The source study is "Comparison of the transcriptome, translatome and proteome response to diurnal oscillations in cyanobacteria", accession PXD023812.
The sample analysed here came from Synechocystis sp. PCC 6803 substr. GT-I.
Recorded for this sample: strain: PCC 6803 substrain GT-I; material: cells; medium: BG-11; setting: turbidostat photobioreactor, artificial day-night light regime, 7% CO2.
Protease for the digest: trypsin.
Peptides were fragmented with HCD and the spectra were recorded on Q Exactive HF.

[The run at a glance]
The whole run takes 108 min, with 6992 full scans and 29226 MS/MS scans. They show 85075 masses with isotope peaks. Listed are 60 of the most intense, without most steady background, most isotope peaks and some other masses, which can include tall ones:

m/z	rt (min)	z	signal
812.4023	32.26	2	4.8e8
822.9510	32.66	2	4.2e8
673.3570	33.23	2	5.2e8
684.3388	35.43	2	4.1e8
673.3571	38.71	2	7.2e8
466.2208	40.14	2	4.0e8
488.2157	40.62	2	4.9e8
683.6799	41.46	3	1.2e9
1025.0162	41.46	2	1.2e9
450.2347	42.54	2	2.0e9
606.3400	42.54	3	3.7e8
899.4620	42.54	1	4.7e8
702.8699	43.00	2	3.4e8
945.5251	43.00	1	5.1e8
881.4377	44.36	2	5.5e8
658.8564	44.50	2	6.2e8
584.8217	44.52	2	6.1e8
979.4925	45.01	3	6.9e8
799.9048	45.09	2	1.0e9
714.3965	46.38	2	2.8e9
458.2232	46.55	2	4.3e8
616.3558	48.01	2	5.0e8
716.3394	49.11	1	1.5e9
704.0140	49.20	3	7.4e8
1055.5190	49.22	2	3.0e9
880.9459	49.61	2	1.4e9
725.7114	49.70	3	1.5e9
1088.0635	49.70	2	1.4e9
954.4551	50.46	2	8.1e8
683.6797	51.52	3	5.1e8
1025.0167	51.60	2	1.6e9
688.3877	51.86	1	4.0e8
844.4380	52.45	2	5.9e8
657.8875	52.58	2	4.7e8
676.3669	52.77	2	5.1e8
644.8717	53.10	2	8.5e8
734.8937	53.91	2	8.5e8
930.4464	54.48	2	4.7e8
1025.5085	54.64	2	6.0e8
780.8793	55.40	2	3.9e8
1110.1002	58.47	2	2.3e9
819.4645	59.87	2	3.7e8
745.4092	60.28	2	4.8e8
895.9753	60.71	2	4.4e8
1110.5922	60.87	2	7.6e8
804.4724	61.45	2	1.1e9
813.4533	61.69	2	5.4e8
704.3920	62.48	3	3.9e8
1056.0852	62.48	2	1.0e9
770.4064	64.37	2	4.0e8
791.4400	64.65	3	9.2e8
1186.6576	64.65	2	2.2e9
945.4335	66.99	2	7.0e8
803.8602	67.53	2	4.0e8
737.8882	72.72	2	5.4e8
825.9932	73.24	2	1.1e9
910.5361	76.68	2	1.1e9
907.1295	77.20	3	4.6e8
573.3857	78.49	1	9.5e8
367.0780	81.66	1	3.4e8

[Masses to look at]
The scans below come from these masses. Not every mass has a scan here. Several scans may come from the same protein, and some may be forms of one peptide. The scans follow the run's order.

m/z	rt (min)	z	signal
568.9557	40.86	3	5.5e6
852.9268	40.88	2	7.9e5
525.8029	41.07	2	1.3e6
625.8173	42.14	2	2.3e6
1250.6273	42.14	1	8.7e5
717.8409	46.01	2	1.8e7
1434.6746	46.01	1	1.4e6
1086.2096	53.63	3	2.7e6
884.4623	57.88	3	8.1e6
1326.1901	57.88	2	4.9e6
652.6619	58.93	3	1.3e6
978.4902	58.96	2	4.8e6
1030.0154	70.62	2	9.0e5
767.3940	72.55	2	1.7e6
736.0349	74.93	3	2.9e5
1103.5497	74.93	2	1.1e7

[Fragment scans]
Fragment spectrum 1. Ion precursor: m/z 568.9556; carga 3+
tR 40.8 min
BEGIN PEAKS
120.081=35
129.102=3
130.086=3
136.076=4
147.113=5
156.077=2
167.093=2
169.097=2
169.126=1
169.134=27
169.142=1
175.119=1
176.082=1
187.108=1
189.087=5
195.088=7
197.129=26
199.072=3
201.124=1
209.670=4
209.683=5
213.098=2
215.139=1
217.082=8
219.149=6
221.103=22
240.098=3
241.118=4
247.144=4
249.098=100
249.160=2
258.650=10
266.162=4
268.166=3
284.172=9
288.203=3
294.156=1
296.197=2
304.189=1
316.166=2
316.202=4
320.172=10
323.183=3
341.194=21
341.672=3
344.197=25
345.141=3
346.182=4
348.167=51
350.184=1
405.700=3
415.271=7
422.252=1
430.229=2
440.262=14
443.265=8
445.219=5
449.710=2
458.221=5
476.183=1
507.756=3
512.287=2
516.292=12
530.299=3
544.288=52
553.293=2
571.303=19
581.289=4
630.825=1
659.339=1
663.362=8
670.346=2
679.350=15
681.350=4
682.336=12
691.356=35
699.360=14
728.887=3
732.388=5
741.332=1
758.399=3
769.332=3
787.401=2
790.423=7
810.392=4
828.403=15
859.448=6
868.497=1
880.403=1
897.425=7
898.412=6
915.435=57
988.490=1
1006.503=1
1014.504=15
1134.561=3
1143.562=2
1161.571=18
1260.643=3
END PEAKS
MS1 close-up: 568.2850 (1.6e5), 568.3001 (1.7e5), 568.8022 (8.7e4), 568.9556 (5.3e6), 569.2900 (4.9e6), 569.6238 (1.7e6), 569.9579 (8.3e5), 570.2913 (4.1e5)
Peptide matches:
  [Gln->pyro-Glu]-QHVPVFVSEQMVGHK - high
From: Small ribosomal subunit protein uS19 (rpsS, P73316)
Peak labels: 147.113 = y1; 284.172 = y2; 341.194 = y3; 440.262 = y4; 571.303 = y5; 699.360 = y6; 350.184 = y6 2+; 828.403 = y7; 915.435 = y8; 458.221 = y8 2+; 1014.504 = y9; 507.756 = y9 2+; 1161.571 = y10; 581.289 = y10 2+; 1260.643 = y11; 630.825 = y11 2+; 679.350 = y12 2+; 728.887 = y13 2+; 249.098 = b2; 348.167 = b3; 445.219 = b4; 544.288 = b5; 691.356 = b6; 346.182 = b6 2+; 790.423 = b7; 1006.503 = b9; 1134.561 = b10; 129.102 = y1-H2O; 130.086 = y1-NH3; 266.162 = y2-H2O; 323.183 = y3-H2O; 422.252 = y4-H2O; 682.336 = y6-NH3; 341.672 = y6-NH3 2+; 810.392 = y7-H2O; 405.700 = y7-H2O 2+; 897.425 = y8-H2O; 898.412 = y8-NH3; 449.710 = y8-NH3 2+; 1143.562 = y10-H2O; 670.346 = y12-H2O 2+; 859.448 = b8-H2O; 430.229 = b8-H2O 2+; 988.490 = b9-H2O; 221.103 = a2; 320.172 = a3; 516.292 = a5; 663.362 = a6; 167.093 = GH-CO internal; 169.097 = VS-H2O internal; 169.134 = VP-CO internal; 187.108 = VS internal; 189.087 = SE-CO internal; 195.088 = GH internal; 197.129 = VP internal; 199.072 = SE-H2O internal; 217.082 = SE internal; 219.149 = VF-CO internal; 247.144 = VF internal; 294.156 = VGH internal; 296.197 = VPV internal; 344.197 = PVF internal; 345.141 = SEQ internal; 443.265 = VPVF internal; 476.183 = SEQM internal; 530.299 = PVFVS internal; 659.339 = PVFVSE internal; 120.081 = immonium F

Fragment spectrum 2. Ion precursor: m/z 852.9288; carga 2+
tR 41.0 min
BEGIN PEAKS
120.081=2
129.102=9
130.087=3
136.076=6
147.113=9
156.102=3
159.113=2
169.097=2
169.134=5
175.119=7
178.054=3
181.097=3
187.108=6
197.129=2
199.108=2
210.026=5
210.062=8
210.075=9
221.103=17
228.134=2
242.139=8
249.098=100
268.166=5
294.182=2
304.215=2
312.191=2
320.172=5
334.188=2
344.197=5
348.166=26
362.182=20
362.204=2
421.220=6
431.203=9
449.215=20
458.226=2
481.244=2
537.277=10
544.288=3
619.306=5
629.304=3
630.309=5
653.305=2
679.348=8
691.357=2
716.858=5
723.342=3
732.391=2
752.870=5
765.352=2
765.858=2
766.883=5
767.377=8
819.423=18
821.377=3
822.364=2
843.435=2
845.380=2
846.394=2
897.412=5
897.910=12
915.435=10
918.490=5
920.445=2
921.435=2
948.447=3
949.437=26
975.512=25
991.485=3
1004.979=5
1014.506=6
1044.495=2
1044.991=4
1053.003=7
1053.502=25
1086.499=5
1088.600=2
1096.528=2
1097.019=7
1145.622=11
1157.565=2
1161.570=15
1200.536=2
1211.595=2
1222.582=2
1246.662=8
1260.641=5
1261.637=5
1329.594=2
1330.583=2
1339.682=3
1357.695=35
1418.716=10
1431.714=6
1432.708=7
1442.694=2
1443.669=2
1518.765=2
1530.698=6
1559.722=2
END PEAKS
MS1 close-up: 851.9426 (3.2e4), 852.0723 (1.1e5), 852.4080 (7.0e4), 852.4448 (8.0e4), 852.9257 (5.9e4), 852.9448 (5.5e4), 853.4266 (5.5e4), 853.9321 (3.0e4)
The same neutral mass as scan 1, in a different charge state and at about the same time. The peaks in common include scan 1's b6, y1, y8, y8 2+, y9, y10, y11 and y12 2+.
Peptide matches:
  [Gln->pyro-Glu]-QHVPVFVSEQMVGHK - high
From: Small ribosomal subunit protein uS19 (rpsS, P73316)
Peak labels: 147.113 = y1; 915.435 = y8; 458.226 = y8 2+; 1014.506 = y9; 1161.570 = y10; 1260.641 = y11; 1357.695 = y12; 679.348 = y12 2+; 249.098 = b2; 348.166 = b3; 544.288 = b5; 691.357 = b6; 129.102 = y1-H2O; 130.087 = y1-NH3; 449.215 = y8-H2O 2+; 1339.682 = y12-H2O; 221.103 = a2; 320.172 = a3; 334.188 = HVP internal; 344.197 = PVF internal; 120.081 = immonium F; 1261.637 = y11 13C

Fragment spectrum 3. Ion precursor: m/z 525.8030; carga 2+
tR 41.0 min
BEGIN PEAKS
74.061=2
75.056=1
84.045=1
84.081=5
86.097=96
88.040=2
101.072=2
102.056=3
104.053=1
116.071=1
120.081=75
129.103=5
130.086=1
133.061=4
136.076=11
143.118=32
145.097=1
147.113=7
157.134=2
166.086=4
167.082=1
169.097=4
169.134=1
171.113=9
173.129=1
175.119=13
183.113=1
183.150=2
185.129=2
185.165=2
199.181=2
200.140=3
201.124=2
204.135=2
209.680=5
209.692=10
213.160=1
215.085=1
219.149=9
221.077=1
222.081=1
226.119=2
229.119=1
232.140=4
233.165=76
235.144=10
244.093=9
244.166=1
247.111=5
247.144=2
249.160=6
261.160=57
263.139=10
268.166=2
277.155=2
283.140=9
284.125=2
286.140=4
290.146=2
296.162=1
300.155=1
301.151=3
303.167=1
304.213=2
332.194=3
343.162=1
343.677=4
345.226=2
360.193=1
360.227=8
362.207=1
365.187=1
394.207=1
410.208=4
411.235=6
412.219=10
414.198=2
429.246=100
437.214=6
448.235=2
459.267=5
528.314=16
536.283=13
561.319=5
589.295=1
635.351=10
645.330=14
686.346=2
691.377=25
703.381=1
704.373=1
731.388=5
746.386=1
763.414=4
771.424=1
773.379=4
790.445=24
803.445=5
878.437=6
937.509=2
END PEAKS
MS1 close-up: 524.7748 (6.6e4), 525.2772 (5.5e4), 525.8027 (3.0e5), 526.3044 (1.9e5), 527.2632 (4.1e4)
Peptide matches:
  LFVYVPANK - high
From: Sll1891 protein (sll1891, P74109)
Peak labels: 147.113 = y1; 332.194 = y3; 429.246 = y4; 528.314 = y5; 691.377 = y6; 937.509 = y8; 261.160 = b2; 360.227 = b3; 790.445 = b7; 129.103 = y1-H2O; 130.086 = y1-NH3; 411.235 = y4-H2O; 412.219 = y4-NH3; 233.165 = a2; 169.097 = PA internal; 219.149 = FV-CO internal; 235.144 = VY-CO internal; 247.144 = FV internal; 263.139 = VY internal; 268.166 = VPA internal; 283.140 = PAN internal; 360.193 = YVP internal; 362.207 = VYV internal; 410.208 = FVY internal; 84.081 = immonium K-NH3; 86.097 = immonium L/I; 120.081 = immonium F; 136.076 = immonium Y

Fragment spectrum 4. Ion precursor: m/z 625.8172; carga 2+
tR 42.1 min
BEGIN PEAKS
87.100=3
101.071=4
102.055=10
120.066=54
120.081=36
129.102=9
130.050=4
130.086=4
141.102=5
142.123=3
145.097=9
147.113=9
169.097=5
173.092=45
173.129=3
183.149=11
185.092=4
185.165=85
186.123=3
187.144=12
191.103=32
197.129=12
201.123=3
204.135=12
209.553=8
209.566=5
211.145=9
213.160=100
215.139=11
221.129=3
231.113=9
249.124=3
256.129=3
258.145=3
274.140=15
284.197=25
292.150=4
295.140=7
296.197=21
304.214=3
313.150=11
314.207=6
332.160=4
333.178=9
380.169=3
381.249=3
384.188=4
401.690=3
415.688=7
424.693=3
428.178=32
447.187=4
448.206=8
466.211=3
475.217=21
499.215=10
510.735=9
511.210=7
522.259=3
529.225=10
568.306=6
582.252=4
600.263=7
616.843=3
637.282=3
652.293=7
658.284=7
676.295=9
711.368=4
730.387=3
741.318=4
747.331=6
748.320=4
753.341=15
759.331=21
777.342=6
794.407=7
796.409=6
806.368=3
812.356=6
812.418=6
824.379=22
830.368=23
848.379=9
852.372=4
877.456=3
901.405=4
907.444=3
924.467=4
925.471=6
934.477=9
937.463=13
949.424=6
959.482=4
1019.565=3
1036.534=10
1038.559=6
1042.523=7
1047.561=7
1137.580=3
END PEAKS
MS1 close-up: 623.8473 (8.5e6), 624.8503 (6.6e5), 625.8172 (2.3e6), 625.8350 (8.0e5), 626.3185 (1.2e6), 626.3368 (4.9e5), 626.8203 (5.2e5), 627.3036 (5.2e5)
Peptide matches:
  IVAPSQDTFTAT - high
From: Sll1891 protein (sll1891, P74109)
Peak labels: 120.066 = y1; 191.103 = y2; 292.150 = y3; 213.160 = b2; 284.197 = b3; 381.249 = b4; 711.368 = b7; 812.418 = b8; 959.482 = b9; 102.055 = y1-H2O; 173.092 = y2-H2O; 274.140 = y3-H2O; 522.259 = y5-H2O; 637.282 = y6-H2O; 852.372 = y8-H2O; 949.424 = y9-H2O; 794.407 = b8-H2O; 1042.523 = b10-H2O; 185.165 = a2; 141.102 = AP-CO internal; 169.097 = AP internal; 185.092 = PS internal; 221.129 = TF-CO internal; 231.113 = TF-H2O internal; 249.124 = TF internal; 256.129 = APS internal; 295.140 = PSQ-H2O internal; 313.150 = PSQ internal; 384.188 = APSQ internal; 428.178 = PSQD internal; 529.225 = PSQDT internal; 676.295 = PSQDTF internal; 101.071 = immonium Q; 120.081 = immonium F

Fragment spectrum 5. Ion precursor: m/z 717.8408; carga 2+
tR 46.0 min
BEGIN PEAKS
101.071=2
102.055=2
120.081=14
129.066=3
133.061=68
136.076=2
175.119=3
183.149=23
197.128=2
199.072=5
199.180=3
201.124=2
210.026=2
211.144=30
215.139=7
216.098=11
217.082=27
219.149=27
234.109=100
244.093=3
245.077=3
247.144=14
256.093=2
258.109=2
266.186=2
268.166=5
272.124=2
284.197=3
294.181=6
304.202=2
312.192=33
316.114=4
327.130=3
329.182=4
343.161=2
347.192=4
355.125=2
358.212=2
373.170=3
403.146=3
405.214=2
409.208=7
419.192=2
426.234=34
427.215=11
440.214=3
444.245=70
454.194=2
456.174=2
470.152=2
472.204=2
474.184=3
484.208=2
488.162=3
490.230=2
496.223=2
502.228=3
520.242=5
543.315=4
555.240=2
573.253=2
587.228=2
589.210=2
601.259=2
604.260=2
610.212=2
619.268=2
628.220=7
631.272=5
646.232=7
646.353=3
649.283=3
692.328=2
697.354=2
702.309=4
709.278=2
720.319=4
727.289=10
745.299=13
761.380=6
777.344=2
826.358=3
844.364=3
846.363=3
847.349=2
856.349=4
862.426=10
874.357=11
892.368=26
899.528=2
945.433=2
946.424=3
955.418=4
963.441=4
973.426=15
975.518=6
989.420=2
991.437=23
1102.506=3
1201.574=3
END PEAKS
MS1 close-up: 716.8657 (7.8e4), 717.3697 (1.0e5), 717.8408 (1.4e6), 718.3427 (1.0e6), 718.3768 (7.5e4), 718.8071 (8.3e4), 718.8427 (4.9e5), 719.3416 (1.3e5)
Peptide matches:
  FVGTDEAGDVPLTN - high
From: Sll1891 protein (sll1891, P74109)
Peak labels: 133.061 = y1; 234.109 = y2; 347.192 = y3; 444.245 = y4; 543.315 = y5; 247.144 = b2; 405.214 = b4; 520.242 = b5; 649.283 = b6; 720.319 = b7; 777.344 = b8; 892.368 = b9; 991.437 = b10; 1201.574 = b12; 216.098 = y2-H2O; 217.082 = y2-NH3; 329.182 = y3-H2O; 426.234 = y4-H2O; 427.215 = y4-NH3; 697.354 = y7-H2O; 502.228 = b5-H2O; 631.272 = b6-H2O; 702.309 = b7-H2O; 874.357 = b9-H2O; 973.426 = b10-H2O; 219.149 = a2; 692.328 = a7; 963.441 = a10; 101.071 = AG-CO internal; 129.066 = AG internal; 183.149 = PL-CO internal; 197.128 = VP internal; 211.144 = PL internal; 215.139 = LT internal; 244.093 = AGD internal; 245.077 = DE internal; 258.109 = EAG internal; 272.124 = GDV internal; 294.181 = PLT-H2O internal; 312.192 = PLT internal; 316.114 = DEA internal; 343.161 = AGDV internal; 373.170 = VGTD internal; 403.146 = GTDE internal; 102.055 = immonium E; 120.081 = immonium F

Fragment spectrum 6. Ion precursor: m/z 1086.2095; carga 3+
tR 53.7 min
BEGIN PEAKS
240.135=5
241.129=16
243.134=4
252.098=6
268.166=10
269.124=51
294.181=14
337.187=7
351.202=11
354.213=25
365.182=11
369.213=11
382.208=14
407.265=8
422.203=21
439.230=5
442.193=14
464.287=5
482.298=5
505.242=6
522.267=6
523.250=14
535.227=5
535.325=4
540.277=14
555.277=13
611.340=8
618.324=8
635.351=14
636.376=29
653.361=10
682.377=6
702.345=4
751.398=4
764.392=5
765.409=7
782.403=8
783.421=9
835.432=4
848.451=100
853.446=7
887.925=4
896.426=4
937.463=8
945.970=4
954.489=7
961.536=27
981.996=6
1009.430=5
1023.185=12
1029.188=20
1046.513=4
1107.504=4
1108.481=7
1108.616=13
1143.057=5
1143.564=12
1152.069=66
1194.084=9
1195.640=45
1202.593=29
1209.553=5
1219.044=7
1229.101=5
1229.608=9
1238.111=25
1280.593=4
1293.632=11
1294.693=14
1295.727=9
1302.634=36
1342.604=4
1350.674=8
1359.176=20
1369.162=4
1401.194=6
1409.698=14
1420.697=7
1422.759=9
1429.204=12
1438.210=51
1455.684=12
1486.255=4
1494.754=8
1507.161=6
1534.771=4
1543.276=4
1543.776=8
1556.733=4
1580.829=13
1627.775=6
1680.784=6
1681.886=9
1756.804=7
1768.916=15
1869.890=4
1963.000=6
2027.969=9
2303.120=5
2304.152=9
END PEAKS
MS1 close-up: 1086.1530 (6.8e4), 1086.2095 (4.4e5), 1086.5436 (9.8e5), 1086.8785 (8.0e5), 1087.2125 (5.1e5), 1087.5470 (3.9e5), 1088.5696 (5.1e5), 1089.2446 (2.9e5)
Peptide matches:
  GNPIGTLEATPNEGHSTGTQVSFLPDTQIFK - high
From: DNA gyrase subunit B (gyrB, P77966)
Peak labels: 294.181 = y2; 407.265 = y3; 535.325 = y4; 268.166 = y4 2+; 636.376 = y5; 751.398 = y6; 848.451 = y7; 961.536 = y8; 1195.640 = y10; 1294.693 = y11; 1422.759 = y12; 1580.829 = y14; 1681.886 = y15; 1768.916 = y16; 1963.000 = y18; 981.996 = y18 2+; 1046.513 = y19 2+; 2303.120 = y21; 1152.069 = y21 2+; 1202.593 = y22 2+; 1238.111 = y23 2+; 1302.634 = y24 2+; 1359.176 = y25 2+; 1409.698 = y26 2+; 1438.210 = y27 2+; 1494.754 = y28 2+; 1543.276 = y29 2+; 1029.188 = y29 3+; 269.124 = b3; 382.208 = b4; 439.230 = b5; 540.277 = b6; 653.361 = b7; 782.403 = b8; 853.446 = b9; 954.489 = b10; 1143.057 = y21-H2O 2+; 1143.564 = y21-NH3 2+; 1194.084 = y22-NH3 2+; 1229.101 = y23-H2O 2+; 1229.608 = y23-NH3 2+; 1293.632 = y24-H2O 2+; 1401.194 = y26-NH3 2+; 1429.204 = y27-H2O 2+; 1534.771 = y29-NH3 2+; 252.098 = b3-NH3; 365.182 = b4-NH3; 422.203 = b5-NH3; 522.267 = b6-H2O; 523.250 = b6-NH3; 635.351 = b7-H2O; 764.392 = b8-H2O; 835.432 = b9-H2O; 937.463 = b10-NH3; 241.129 = a3; 354.213 = a4; 243.134 = LE internal; 369.213 = PIGT internal; 442.193 = TPNE internal; 482.298 = PIGTL internal; 535.227 = PNEGH internal; 555.277 = PDTQI internal; 611.340 = PIGTLE internal; 702.345 = PDTQIF internal; 1543.776 = y29 2+ 13C

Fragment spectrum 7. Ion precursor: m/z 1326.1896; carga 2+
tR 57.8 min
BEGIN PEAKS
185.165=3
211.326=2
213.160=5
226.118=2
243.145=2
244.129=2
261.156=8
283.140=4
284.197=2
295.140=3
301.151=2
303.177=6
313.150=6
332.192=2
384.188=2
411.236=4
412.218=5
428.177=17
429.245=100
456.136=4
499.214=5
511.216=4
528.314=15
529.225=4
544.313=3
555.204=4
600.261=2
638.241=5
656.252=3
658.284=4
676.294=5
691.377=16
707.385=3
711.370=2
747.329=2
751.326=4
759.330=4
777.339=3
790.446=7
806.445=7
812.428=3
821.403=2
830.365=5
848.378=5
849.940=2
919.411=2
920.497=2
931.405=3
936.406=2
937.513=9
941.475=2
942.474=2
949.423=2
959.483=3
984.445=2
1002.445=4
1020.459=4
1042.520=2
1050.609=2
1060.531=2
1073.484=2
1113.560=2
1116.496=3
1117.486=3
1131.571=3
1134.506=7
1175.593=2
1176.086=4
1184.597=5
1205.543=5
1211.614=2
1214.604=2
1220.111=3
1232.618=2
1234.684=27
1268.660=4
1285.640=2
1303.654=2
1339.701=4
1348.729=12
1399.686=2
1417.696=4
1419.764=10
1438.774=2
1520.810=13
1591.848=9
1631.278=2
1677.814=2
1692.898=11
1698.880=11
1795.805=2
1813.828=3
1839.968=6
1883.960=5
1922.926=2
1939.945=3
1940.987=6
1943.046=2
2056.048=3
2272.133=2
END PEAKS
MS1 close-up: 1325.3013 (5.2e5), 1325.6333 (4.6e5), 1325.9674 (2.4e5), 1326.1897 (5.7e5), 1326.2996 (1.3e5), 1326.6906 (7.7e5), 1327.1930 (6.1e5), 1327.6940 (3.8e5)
Relative to scan 4, this peptide measures about 1400.74 Da heavier. Recurring here: scan 4's b2, b3, b7 and b9. Moved by the same mass: scan 4's y1 to 1520.810 (y14 here), y2 to 1591.848 (y15 here), y3 to 1692.898 (y16 here).
Peptide matches:
  IVAPSQDTFTATANPSLFVYVPANK - high
From: Sll1891 protein (sll1891, P74109)
Peak labels: 261.156 = y2; 332.192 = y3; 429.245 = y4; 528.314 = y5; 691.377 = y6; 790.446 = y7; 937.513 = y8; 1050.609 = y9; 1234.684 = y11; 1348.729 = y12; 1419.764 = y13; 1520.810 = y14; 1591.848 = y15; 1692.898 = y16; 1839.968 = y17; 2056.048 = y19; 1184.597 = y22 2+; 1220.111 = y23 2+; 213.160 = b2; 284.197 = b3; 711.370 = b7; 959.483 = b9; 1060.531 = b10; 1131.571 = b11; 1232.618 = b12; 1303.654 = b13; 1417.696 = b14; 243.145 = y2-H2O; 244.129 = y2-NH3; 411.236 = y4-H2O; 412.218 = y4-NH3; 1175.593 = y22-H2O 2+; 1176.086 = y22-NH3 2+; 941.475 = b9-H2O; 1042.520 = b10-H2O; 1113.560 = b11-H2O; 1214.604 = b12-H2O; 1285.640 = b13-H2O; 1399.686 = b14-H2O; 185.165 = a2; 283.140 = ANP internal; 295.140 = PSQ-H2O internal; 313.150 = PSQ internal; 384.188 = APSQ internal; 428.177 = PSQD internal; 529.225 = PSQDT internal; 544.313 = PSLFV internal; 676.294 = PSQDTF internal; 942.474 = b9-H2O 13C

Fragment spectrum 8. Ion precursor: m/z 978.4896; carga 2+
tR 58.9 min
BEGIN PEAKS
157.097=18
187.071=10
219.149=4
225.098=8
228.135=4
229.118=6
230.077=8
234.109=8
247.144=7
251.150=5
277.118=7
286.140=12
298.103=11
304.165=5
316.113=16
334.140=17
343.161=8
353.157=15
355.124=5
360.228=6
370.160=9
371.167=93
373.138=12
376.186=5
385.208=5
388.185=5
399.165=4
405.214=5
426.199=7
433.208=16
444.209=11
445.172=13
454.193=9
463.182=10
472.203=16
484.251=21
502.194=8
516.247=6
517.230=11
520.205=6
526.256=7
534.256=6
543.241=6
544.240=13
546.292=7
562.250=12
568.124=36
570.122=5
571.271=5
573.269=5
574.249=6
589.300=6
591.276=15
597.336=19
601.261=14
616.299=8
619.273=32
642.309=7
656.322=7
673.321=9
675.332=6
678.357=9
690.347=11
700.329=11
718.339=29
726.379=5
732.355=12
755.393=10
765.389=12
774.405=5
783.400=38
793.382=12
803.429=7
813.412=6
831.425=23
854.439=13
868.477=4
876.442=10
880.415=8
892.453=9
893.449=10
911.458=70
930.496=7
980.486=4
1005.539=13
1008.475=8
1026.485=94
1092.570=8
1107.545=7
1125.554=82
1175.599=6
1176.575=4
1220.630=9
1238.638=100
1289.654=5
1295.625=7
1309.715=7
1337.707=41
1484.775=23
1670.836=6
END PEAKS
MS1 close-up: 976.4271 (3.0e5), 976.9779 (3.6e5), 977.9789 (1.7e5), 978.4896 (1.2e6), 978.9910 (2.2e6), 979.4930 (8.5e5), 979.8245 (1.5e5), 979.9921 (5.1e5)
Peptide matches:
  GVEGEFVLVDGAGELIHSQ - high
From: Sll1891 protein (sll1891, P74109)
Peak labels: 234.109 = y2; 371.167 = y3; 484.251 = y4; 597.336 = y5; 726.379 = y6; 783.400 = y7; 854.439 = y8; 911.458 = y9; 1026.485 = y10; 1125.554 = y11; 1238.638 = y12; 1337.707 = y13; 1484.775 = y14; 1670.836 = y16; 157.097 = b2; 286.140 = b3; 343.161 = b4; 472.203 = b5; 619.273 = b6; 718.339 = b7; 831.425 = b8; 930.496 = b9; 353.157 = y3-H2O; 765.389 = y7-H2O; 893.449 = y9-H2O; 1008.475 = y10-H2O; 1107.545 = y11-H2O; 1220.630 = y12-H2O; 454.193 = b5-H2O; 601.261 = b6-H2O; 700.329 = b7-H2O; 813.412 = b8-H2O; 444.209 = a5; 591.276 = a6; 690.347 = a7; 803.429 = a8; 187.071 = EG internal; 219.149 = FV-CO internal; 225.098 = HS internal; 229.118 = VE internal; 247.144 = FV internal; 251.150 = IH internal; 277.118 = EF internal; 298.103 = EGE-H2O internal; 316.113 = EGE internal; 334.140 = GEF internal; 360.228 = FVL internal; 376.186 = EFV internal; 385.208 = LVDG internal; 433.208 = GEFV internal; 463.182 = EGEF internal

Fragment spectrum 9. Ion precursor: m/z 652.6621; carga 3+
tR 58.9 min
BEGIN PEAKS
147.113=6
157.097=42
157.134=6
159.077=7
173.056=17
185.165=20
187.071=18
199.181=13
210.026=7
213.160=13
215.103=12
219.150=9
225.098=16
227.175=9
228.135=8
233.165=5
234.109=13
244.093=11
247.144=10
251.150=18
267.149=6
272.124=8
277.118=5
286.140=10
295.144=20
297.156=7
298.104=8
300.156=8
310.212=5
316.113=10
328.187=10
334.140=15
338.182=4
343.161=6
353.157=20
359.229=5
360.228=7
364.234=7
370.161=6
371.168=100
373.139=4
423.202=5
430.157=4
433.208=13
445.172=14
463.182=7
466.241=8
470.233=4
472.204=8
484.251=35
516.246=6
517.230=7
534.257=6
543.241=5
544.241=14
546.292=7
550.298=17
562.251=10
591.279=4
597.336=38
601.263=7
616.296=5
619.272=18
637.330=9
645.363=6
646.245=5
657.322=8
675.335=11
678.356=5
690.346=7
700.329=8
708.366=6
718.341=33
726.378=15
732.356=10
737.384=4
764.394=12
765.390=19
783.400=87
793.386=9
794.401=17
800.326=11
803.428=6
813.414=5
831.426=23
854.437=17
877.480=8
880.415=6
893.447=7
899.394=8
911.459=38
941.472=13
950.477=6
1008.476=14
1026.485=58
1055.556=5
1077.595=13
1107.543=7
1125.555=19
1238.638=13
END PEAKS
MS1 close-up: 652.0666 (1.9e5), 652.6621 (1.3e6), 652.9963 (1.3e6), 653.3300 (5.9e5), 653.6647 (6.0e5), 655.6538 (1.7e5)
Same neutral mass as scan 8, at another charge and at about the same time. Recurring here: scan 8's y5, y6, y7, y8, y9, y10, y11 and y12.
Peptide matches:
  GVEGEFVLVDGAGELIHSQ - high
From: Sll1891 protein (sll1891, P74109)
Peak labels: 234.109 = y2; 371.168 = y3; 484.251 = y4; 597.336 = y5; 726.378 = y6; 783.400 = y7; 854.437 = y8; 911.459 = y9; 1026.485 = y10; 1125.555 = y11; 1238.638 = y12; 157.097 = b2; 286.140 = b3; 343.161 = b4; 472.204 = b5; 619.272 = b6; 718.341 = b7; 831.426 = b8; 353.157 = y3-H2O; 466.241 = y4-H2O; 708.366 = y6-H2O; 765.390 = y7-H2O; 893.447 = y9-H2O; 1008.476 = y10-H2O; 1107.543 = y11-H2O; 941.472 = y18-NH3 2+; 601.263 = b6-H2O; 700.329 = b7-H2O; 813.414 = b8-H2O; 591.279 = a6; 690.346 = a7; 803.428 = a8; 159.077 = EG-CO internal; 173.056 = DG internal; 185.165 = VL-CO internal; 187.071 = EG internal; 199.181 = LI-CO internal; 213.160 = VL internal; 215.103 = VD internal; 219.150 = FV-CO internal; 225.098 = HS internal; 227.175 = LI internal; 244.093 = DGA internal; 247.144 = FV internal; 251.150 = IH internal; 272.124 = VDG internal; 277.118 = EF internal; 298.104 = EGE-H2O internal; 300.156 = GEL internal; 316.113 = EGE internal; 328.187 = LVD internal; 334.140 = GEF internal; 338.182 = IHS internal; 360.228 = FVL internal; 364.234 = LIH internal; 433.208 = GEFV internal; 463.182 = EGEF internal

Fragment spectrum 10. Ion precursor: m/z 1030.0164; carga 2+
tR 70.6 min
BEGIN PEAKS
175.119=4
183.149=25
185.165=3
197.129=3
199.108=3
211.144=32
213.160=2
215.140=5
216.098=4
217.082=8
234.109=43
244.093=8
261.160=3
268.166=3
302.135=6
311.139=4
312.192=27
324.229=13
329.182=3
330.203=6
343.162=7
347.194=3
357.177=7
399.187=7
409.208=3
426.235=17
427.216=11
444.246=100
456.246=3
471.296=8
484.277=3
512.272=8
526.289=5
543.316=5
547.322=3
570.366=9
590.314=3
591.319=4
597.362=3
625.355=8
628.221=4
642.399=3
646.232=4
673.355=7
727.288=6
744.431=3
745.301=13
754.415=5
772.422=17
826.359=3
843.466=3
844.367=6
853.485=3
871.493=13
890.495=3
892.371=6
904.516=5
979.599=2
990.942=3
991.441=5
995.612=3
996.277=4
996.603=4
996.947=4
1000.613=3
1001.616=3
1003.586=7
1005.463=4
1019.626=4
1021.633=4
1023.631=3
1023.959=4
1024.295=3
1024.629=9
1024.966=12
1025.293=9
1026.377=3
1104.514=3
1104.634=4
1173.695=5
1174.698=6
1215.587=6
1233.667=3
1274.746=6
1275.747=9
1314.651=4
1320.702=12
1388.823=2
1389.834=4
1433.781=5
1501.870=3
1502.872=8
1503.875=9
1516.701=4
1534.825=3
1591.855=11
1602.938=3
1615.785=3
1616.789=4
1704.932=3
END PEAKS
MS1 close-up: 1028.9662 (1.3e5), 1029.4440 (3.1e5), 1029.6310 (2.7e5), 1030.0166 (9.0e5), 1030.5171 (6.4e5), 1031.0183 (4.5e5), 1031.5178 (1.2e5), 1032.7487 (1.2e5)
Against scan 5, the neutral mass is about 624.35 Da heavier. Shared peaks include scan 5's y2, y3, y4 and y5. Shifted by that mass: that scan's b2 to 871.493 (b8 here), b10 to 1615.785 (b16 here).
Peptide matches:
  SDVPILFVGTDEAGDVPLTN - high
From: Sll1891 protein (sll1891, P74109)
Peak labels: 234.109 = y2; 347.194 = y3; 444.246 = y4; 543.316 = y5; 302.135 = b3; 399.187 = b4; 512.272 = b5; 625.355 = b6; 772.422 = b7; 871.493 = b8; 1615.785 = b16; 216.098 = y2-H2O; 217.082 = y2-NH3; 329.182 = y3-H2O; 426.235 = y4-H2O; 427.216 = y4-NH3; 526.289 = y5-NH3; 754.415 = b7-H2O; 853.485 = b8-H2O; 484.277 = a5; 597.362 = a6; 744.431 = a7; 244.093 = AGD internal; 312.192 = PLT internal; 324.229 = PIL internal; 343.162 = AGDV internal; 471.296 = PILF internal; 570.366 = PILFV internal; 1616.789 = b16 13C

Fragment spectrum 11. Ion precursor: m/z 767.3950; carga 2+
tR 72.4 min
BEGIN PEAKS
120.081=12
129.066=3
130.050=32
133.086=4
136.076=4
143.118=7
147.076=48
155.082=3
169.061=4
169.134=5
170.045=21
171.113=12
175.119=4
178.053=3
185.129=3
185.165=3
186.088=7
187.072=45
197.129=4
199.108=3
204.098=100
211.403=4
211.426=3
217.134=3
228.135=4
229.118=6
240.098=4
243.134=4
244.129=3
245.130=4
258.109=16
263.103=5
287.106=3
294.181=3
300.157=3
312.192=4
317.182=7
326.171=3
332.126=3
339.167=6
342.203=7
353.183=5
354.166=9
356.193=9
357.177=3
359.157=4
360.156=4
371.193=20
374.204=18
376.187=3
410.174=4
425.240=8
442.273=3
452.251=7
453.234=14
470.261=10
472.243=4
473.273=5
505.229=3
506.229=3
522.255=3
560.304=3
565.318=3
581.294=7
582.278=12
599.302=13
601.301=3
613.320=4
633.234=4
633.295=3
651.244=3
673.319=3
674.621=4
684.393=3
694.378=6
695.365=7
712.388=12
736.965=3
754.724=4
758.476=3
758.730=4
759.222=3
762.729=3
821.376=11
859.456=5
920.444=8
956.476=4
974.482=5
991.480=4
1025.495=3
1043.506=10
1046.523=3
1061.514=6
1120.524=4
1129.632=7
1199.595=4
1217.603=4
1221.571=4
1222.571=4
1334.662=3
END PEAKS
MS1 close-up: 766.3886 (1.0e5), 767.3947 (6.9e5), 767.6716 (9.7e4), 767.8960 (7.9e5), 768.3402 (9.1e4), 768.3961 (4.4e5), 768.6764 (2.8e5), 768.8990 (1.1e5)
Peptide matches:
  QELVELFDSVGLGQ - high
From: Sll1891 protein (sll1891, P74109)
Peak labels: 147.076 = y1; 204.098 = y2; 317.182 = y3; 374.204 = y4; 473.273 = y5; 560.304 = y6; 258.109 = b2; 371.193 = b3; 470.261 = b4; 599.302 = b5; 712.388 = b6; 859.456 = b7; 974.482 = b8; 1061.514 = b9; 1217.603 = b11; 129.066 = y1-H2O; 130.050 = y1-NH3; 186.088 = y2-H2O; 187.072 = y2-NH3; 300.157 = y3-NH3; 356.193 = y4-H2O; 357.177 = y4-NH3; 1046.523 = y10-H2O; 240.098 = b2-H2O; 353.183 = b3-H2O; 354.166 = b3-NH3; 452.251 = b4-H2O; 453.234 = b4-NH3; 581.294 = b5-H2O; 582.278 = b5-NH3; 694.378 = b6-H2O; 695.365 = b6-NH3; 956.476 = b8-H2O; 1043.506 = b9-H2O; 1199.595 = b11-H2O; 684.393 = a6; 143.118 = GL-CO internal; 171.113 = GL internal; 228.135 = GLG internal; 229.118 = VE internal; 243.134 = EL internal; 244.129 = SVG internal; 263.103 = FD internal; 342.203 = ELV internal; 359.157 = DSVG internal; 376.187 = LFD internal; 505.229 = ELFD internal; 120.081 = immonium F

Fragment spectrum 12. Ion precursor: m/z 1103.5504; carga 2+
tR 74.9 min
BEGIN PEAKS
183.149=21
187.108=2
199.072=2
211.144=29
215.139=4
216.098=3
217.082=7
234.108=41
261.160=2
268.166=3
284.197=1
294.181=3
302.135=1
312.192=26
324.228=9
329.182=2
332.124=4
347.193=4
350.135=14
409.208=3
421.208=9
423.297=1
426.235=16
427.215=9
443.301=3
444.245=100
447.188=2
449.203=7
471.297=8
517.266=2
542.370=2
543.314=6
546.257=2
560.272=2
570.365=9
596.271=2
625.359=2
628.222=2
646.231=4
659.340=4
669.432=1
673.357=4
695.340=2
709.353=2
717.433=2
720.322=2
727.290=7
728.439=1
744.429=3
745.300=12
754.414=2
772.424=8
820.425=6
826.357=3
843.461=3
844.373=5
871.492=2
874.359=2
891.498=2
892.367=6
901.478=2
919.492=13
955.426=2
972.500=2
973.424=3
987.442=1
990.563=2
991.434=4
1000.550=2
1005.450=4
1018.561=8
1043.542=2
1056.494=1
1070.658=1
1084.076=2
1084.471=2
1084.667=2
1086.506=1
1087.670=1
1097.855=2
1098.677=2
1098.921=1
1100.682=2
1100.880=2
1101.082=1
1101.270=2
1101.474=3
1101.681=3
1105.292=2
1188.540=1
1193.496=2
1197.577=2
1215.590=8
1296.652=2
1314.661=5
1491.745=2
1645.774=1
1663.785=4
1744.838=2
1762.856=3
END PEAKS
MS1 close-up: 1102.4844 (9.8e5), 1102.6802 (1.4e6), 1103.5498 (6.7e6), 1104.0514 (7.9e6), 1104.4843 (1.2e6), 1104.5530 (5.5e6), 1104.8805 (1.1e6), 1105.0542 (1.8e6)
Relative to scan 10, the neutral mass is about 147.07 Da heavier. The peaks in common include scan 10's y2, y3, y4 and y5. Moved by the same mass: that scan's b3 to 449.203 (b4 here), b4 to 546.257 (b5 here), b5 to 659.340 (b6 here), b6 to 772.424 (b7 here), b7 to 919.492 (b8 here).
Peptide matches:
  FSDVPILFVGTDEAGDVPLTN - high
From: Sll1891 protein (sll1891, P74109)
Peak labels: 234.108 = y2; 347.193 = y3; 444.245 = y4; 543.314 = y5; 1188.540 = y12; 350.135 = b3; 449.203 = b4; 546.257 = b5; 659.340 = b6; 772.424 = b7; 919.492 = b8; 1018.561 = b9; 1491.745 = b14; 1663.785 = b16; 1762.856 = b17; 216.098 = y2-H2O; 217.082 = y2-NH3; 329.182 = y3-H2O; 426.235 = y4-H2O; 427.215 = y4-NH3; 332.124 = b3-H2O; 754.414 = b7-H2O; 901.478 = b8-H2O; 1000.550 = b9-H2O; 1645.774 = b16-H2O; 1744.838 = b17-H2O; 421.208 = a4; 744.429 = a7; 891.498 = a8; 990.563 = a9; 183.149 = PI-CO internal; 211.144 = PI internal; 215.139 = LT internal; 261.160 = LF internal; 294.181 = PLT-H2O internal; 302.135 = SDV internal; 312.192 = PLT internal; 324.228 = PIL internal; 423.297 = VPIL internal; 471.297 = PILF internal; 570.365 = PILFV internal

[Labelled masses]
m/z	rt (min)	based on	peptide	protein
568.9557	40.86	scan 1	[Gln->pyro-Glu]-QHVPVFVSEQMVGHK	rpsS
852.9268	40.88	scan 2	[Gln->pyro-Glu]-QHVPVFVSEQMVGHK	rpsS
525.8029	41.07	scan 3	LFVYVPANK	Sll1891 protein (P74109)
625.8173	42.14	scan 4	IVAPSQDTFTAT	Sll1891 protein (P74109)
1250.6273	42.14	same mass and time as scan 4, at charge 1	IVAPSQDTFTAT	Sll1891 protein (P74109)
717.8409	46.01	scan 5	FVGTDEAGDVPLTN	Sll1891 protein (P74109)
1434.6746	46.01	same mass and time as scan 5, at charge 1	FVGTDEAGDVPLTN	Sll1891 protein (P74109)
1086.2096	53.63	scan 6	GNPIGTLEATPNEGHSTGTQVSFLPDTQIFK	gyrB
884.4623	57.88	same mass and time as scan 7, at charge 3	IVAPSQDTFTATANPSLFVYVPANK	Sll1891 protein (P74109)
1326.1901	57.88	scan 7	IVAPSQDTFTATANPSLFVYVPANK	Sll1891 protein (P74109)
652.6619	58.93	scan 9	GVEGEFVLVDGAGELIHSQ	Sll1891 protein (P74109)
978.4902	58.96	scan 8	GVEGEFVLVDGAGELIHSQ	Sll1891 protein (P74109)
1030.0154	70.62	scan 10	SDVPILFVGTDEAGDVPLTN	Sll1891 protein (P74109)
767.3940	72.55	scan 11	QELVELFDSVGLGQ	Sll1891 protein (P74109)
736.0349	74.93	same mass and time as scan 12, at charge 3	FSDVPILFVGTDEAGDVPLTN	Sll1891 protein (P74109)
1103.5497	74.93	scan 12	FSDVPILFVGTDEAGDVPLTN	Sll1891 protein (P74109)

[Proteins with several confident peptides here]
- Scans 3, 4, 5, 7, 8, 9, 10, 11 and 12: 8 peptides of Sll1891 protein (sll1891, P74109). These scans cover residues 78-121 and 218-252 of its 252 residues.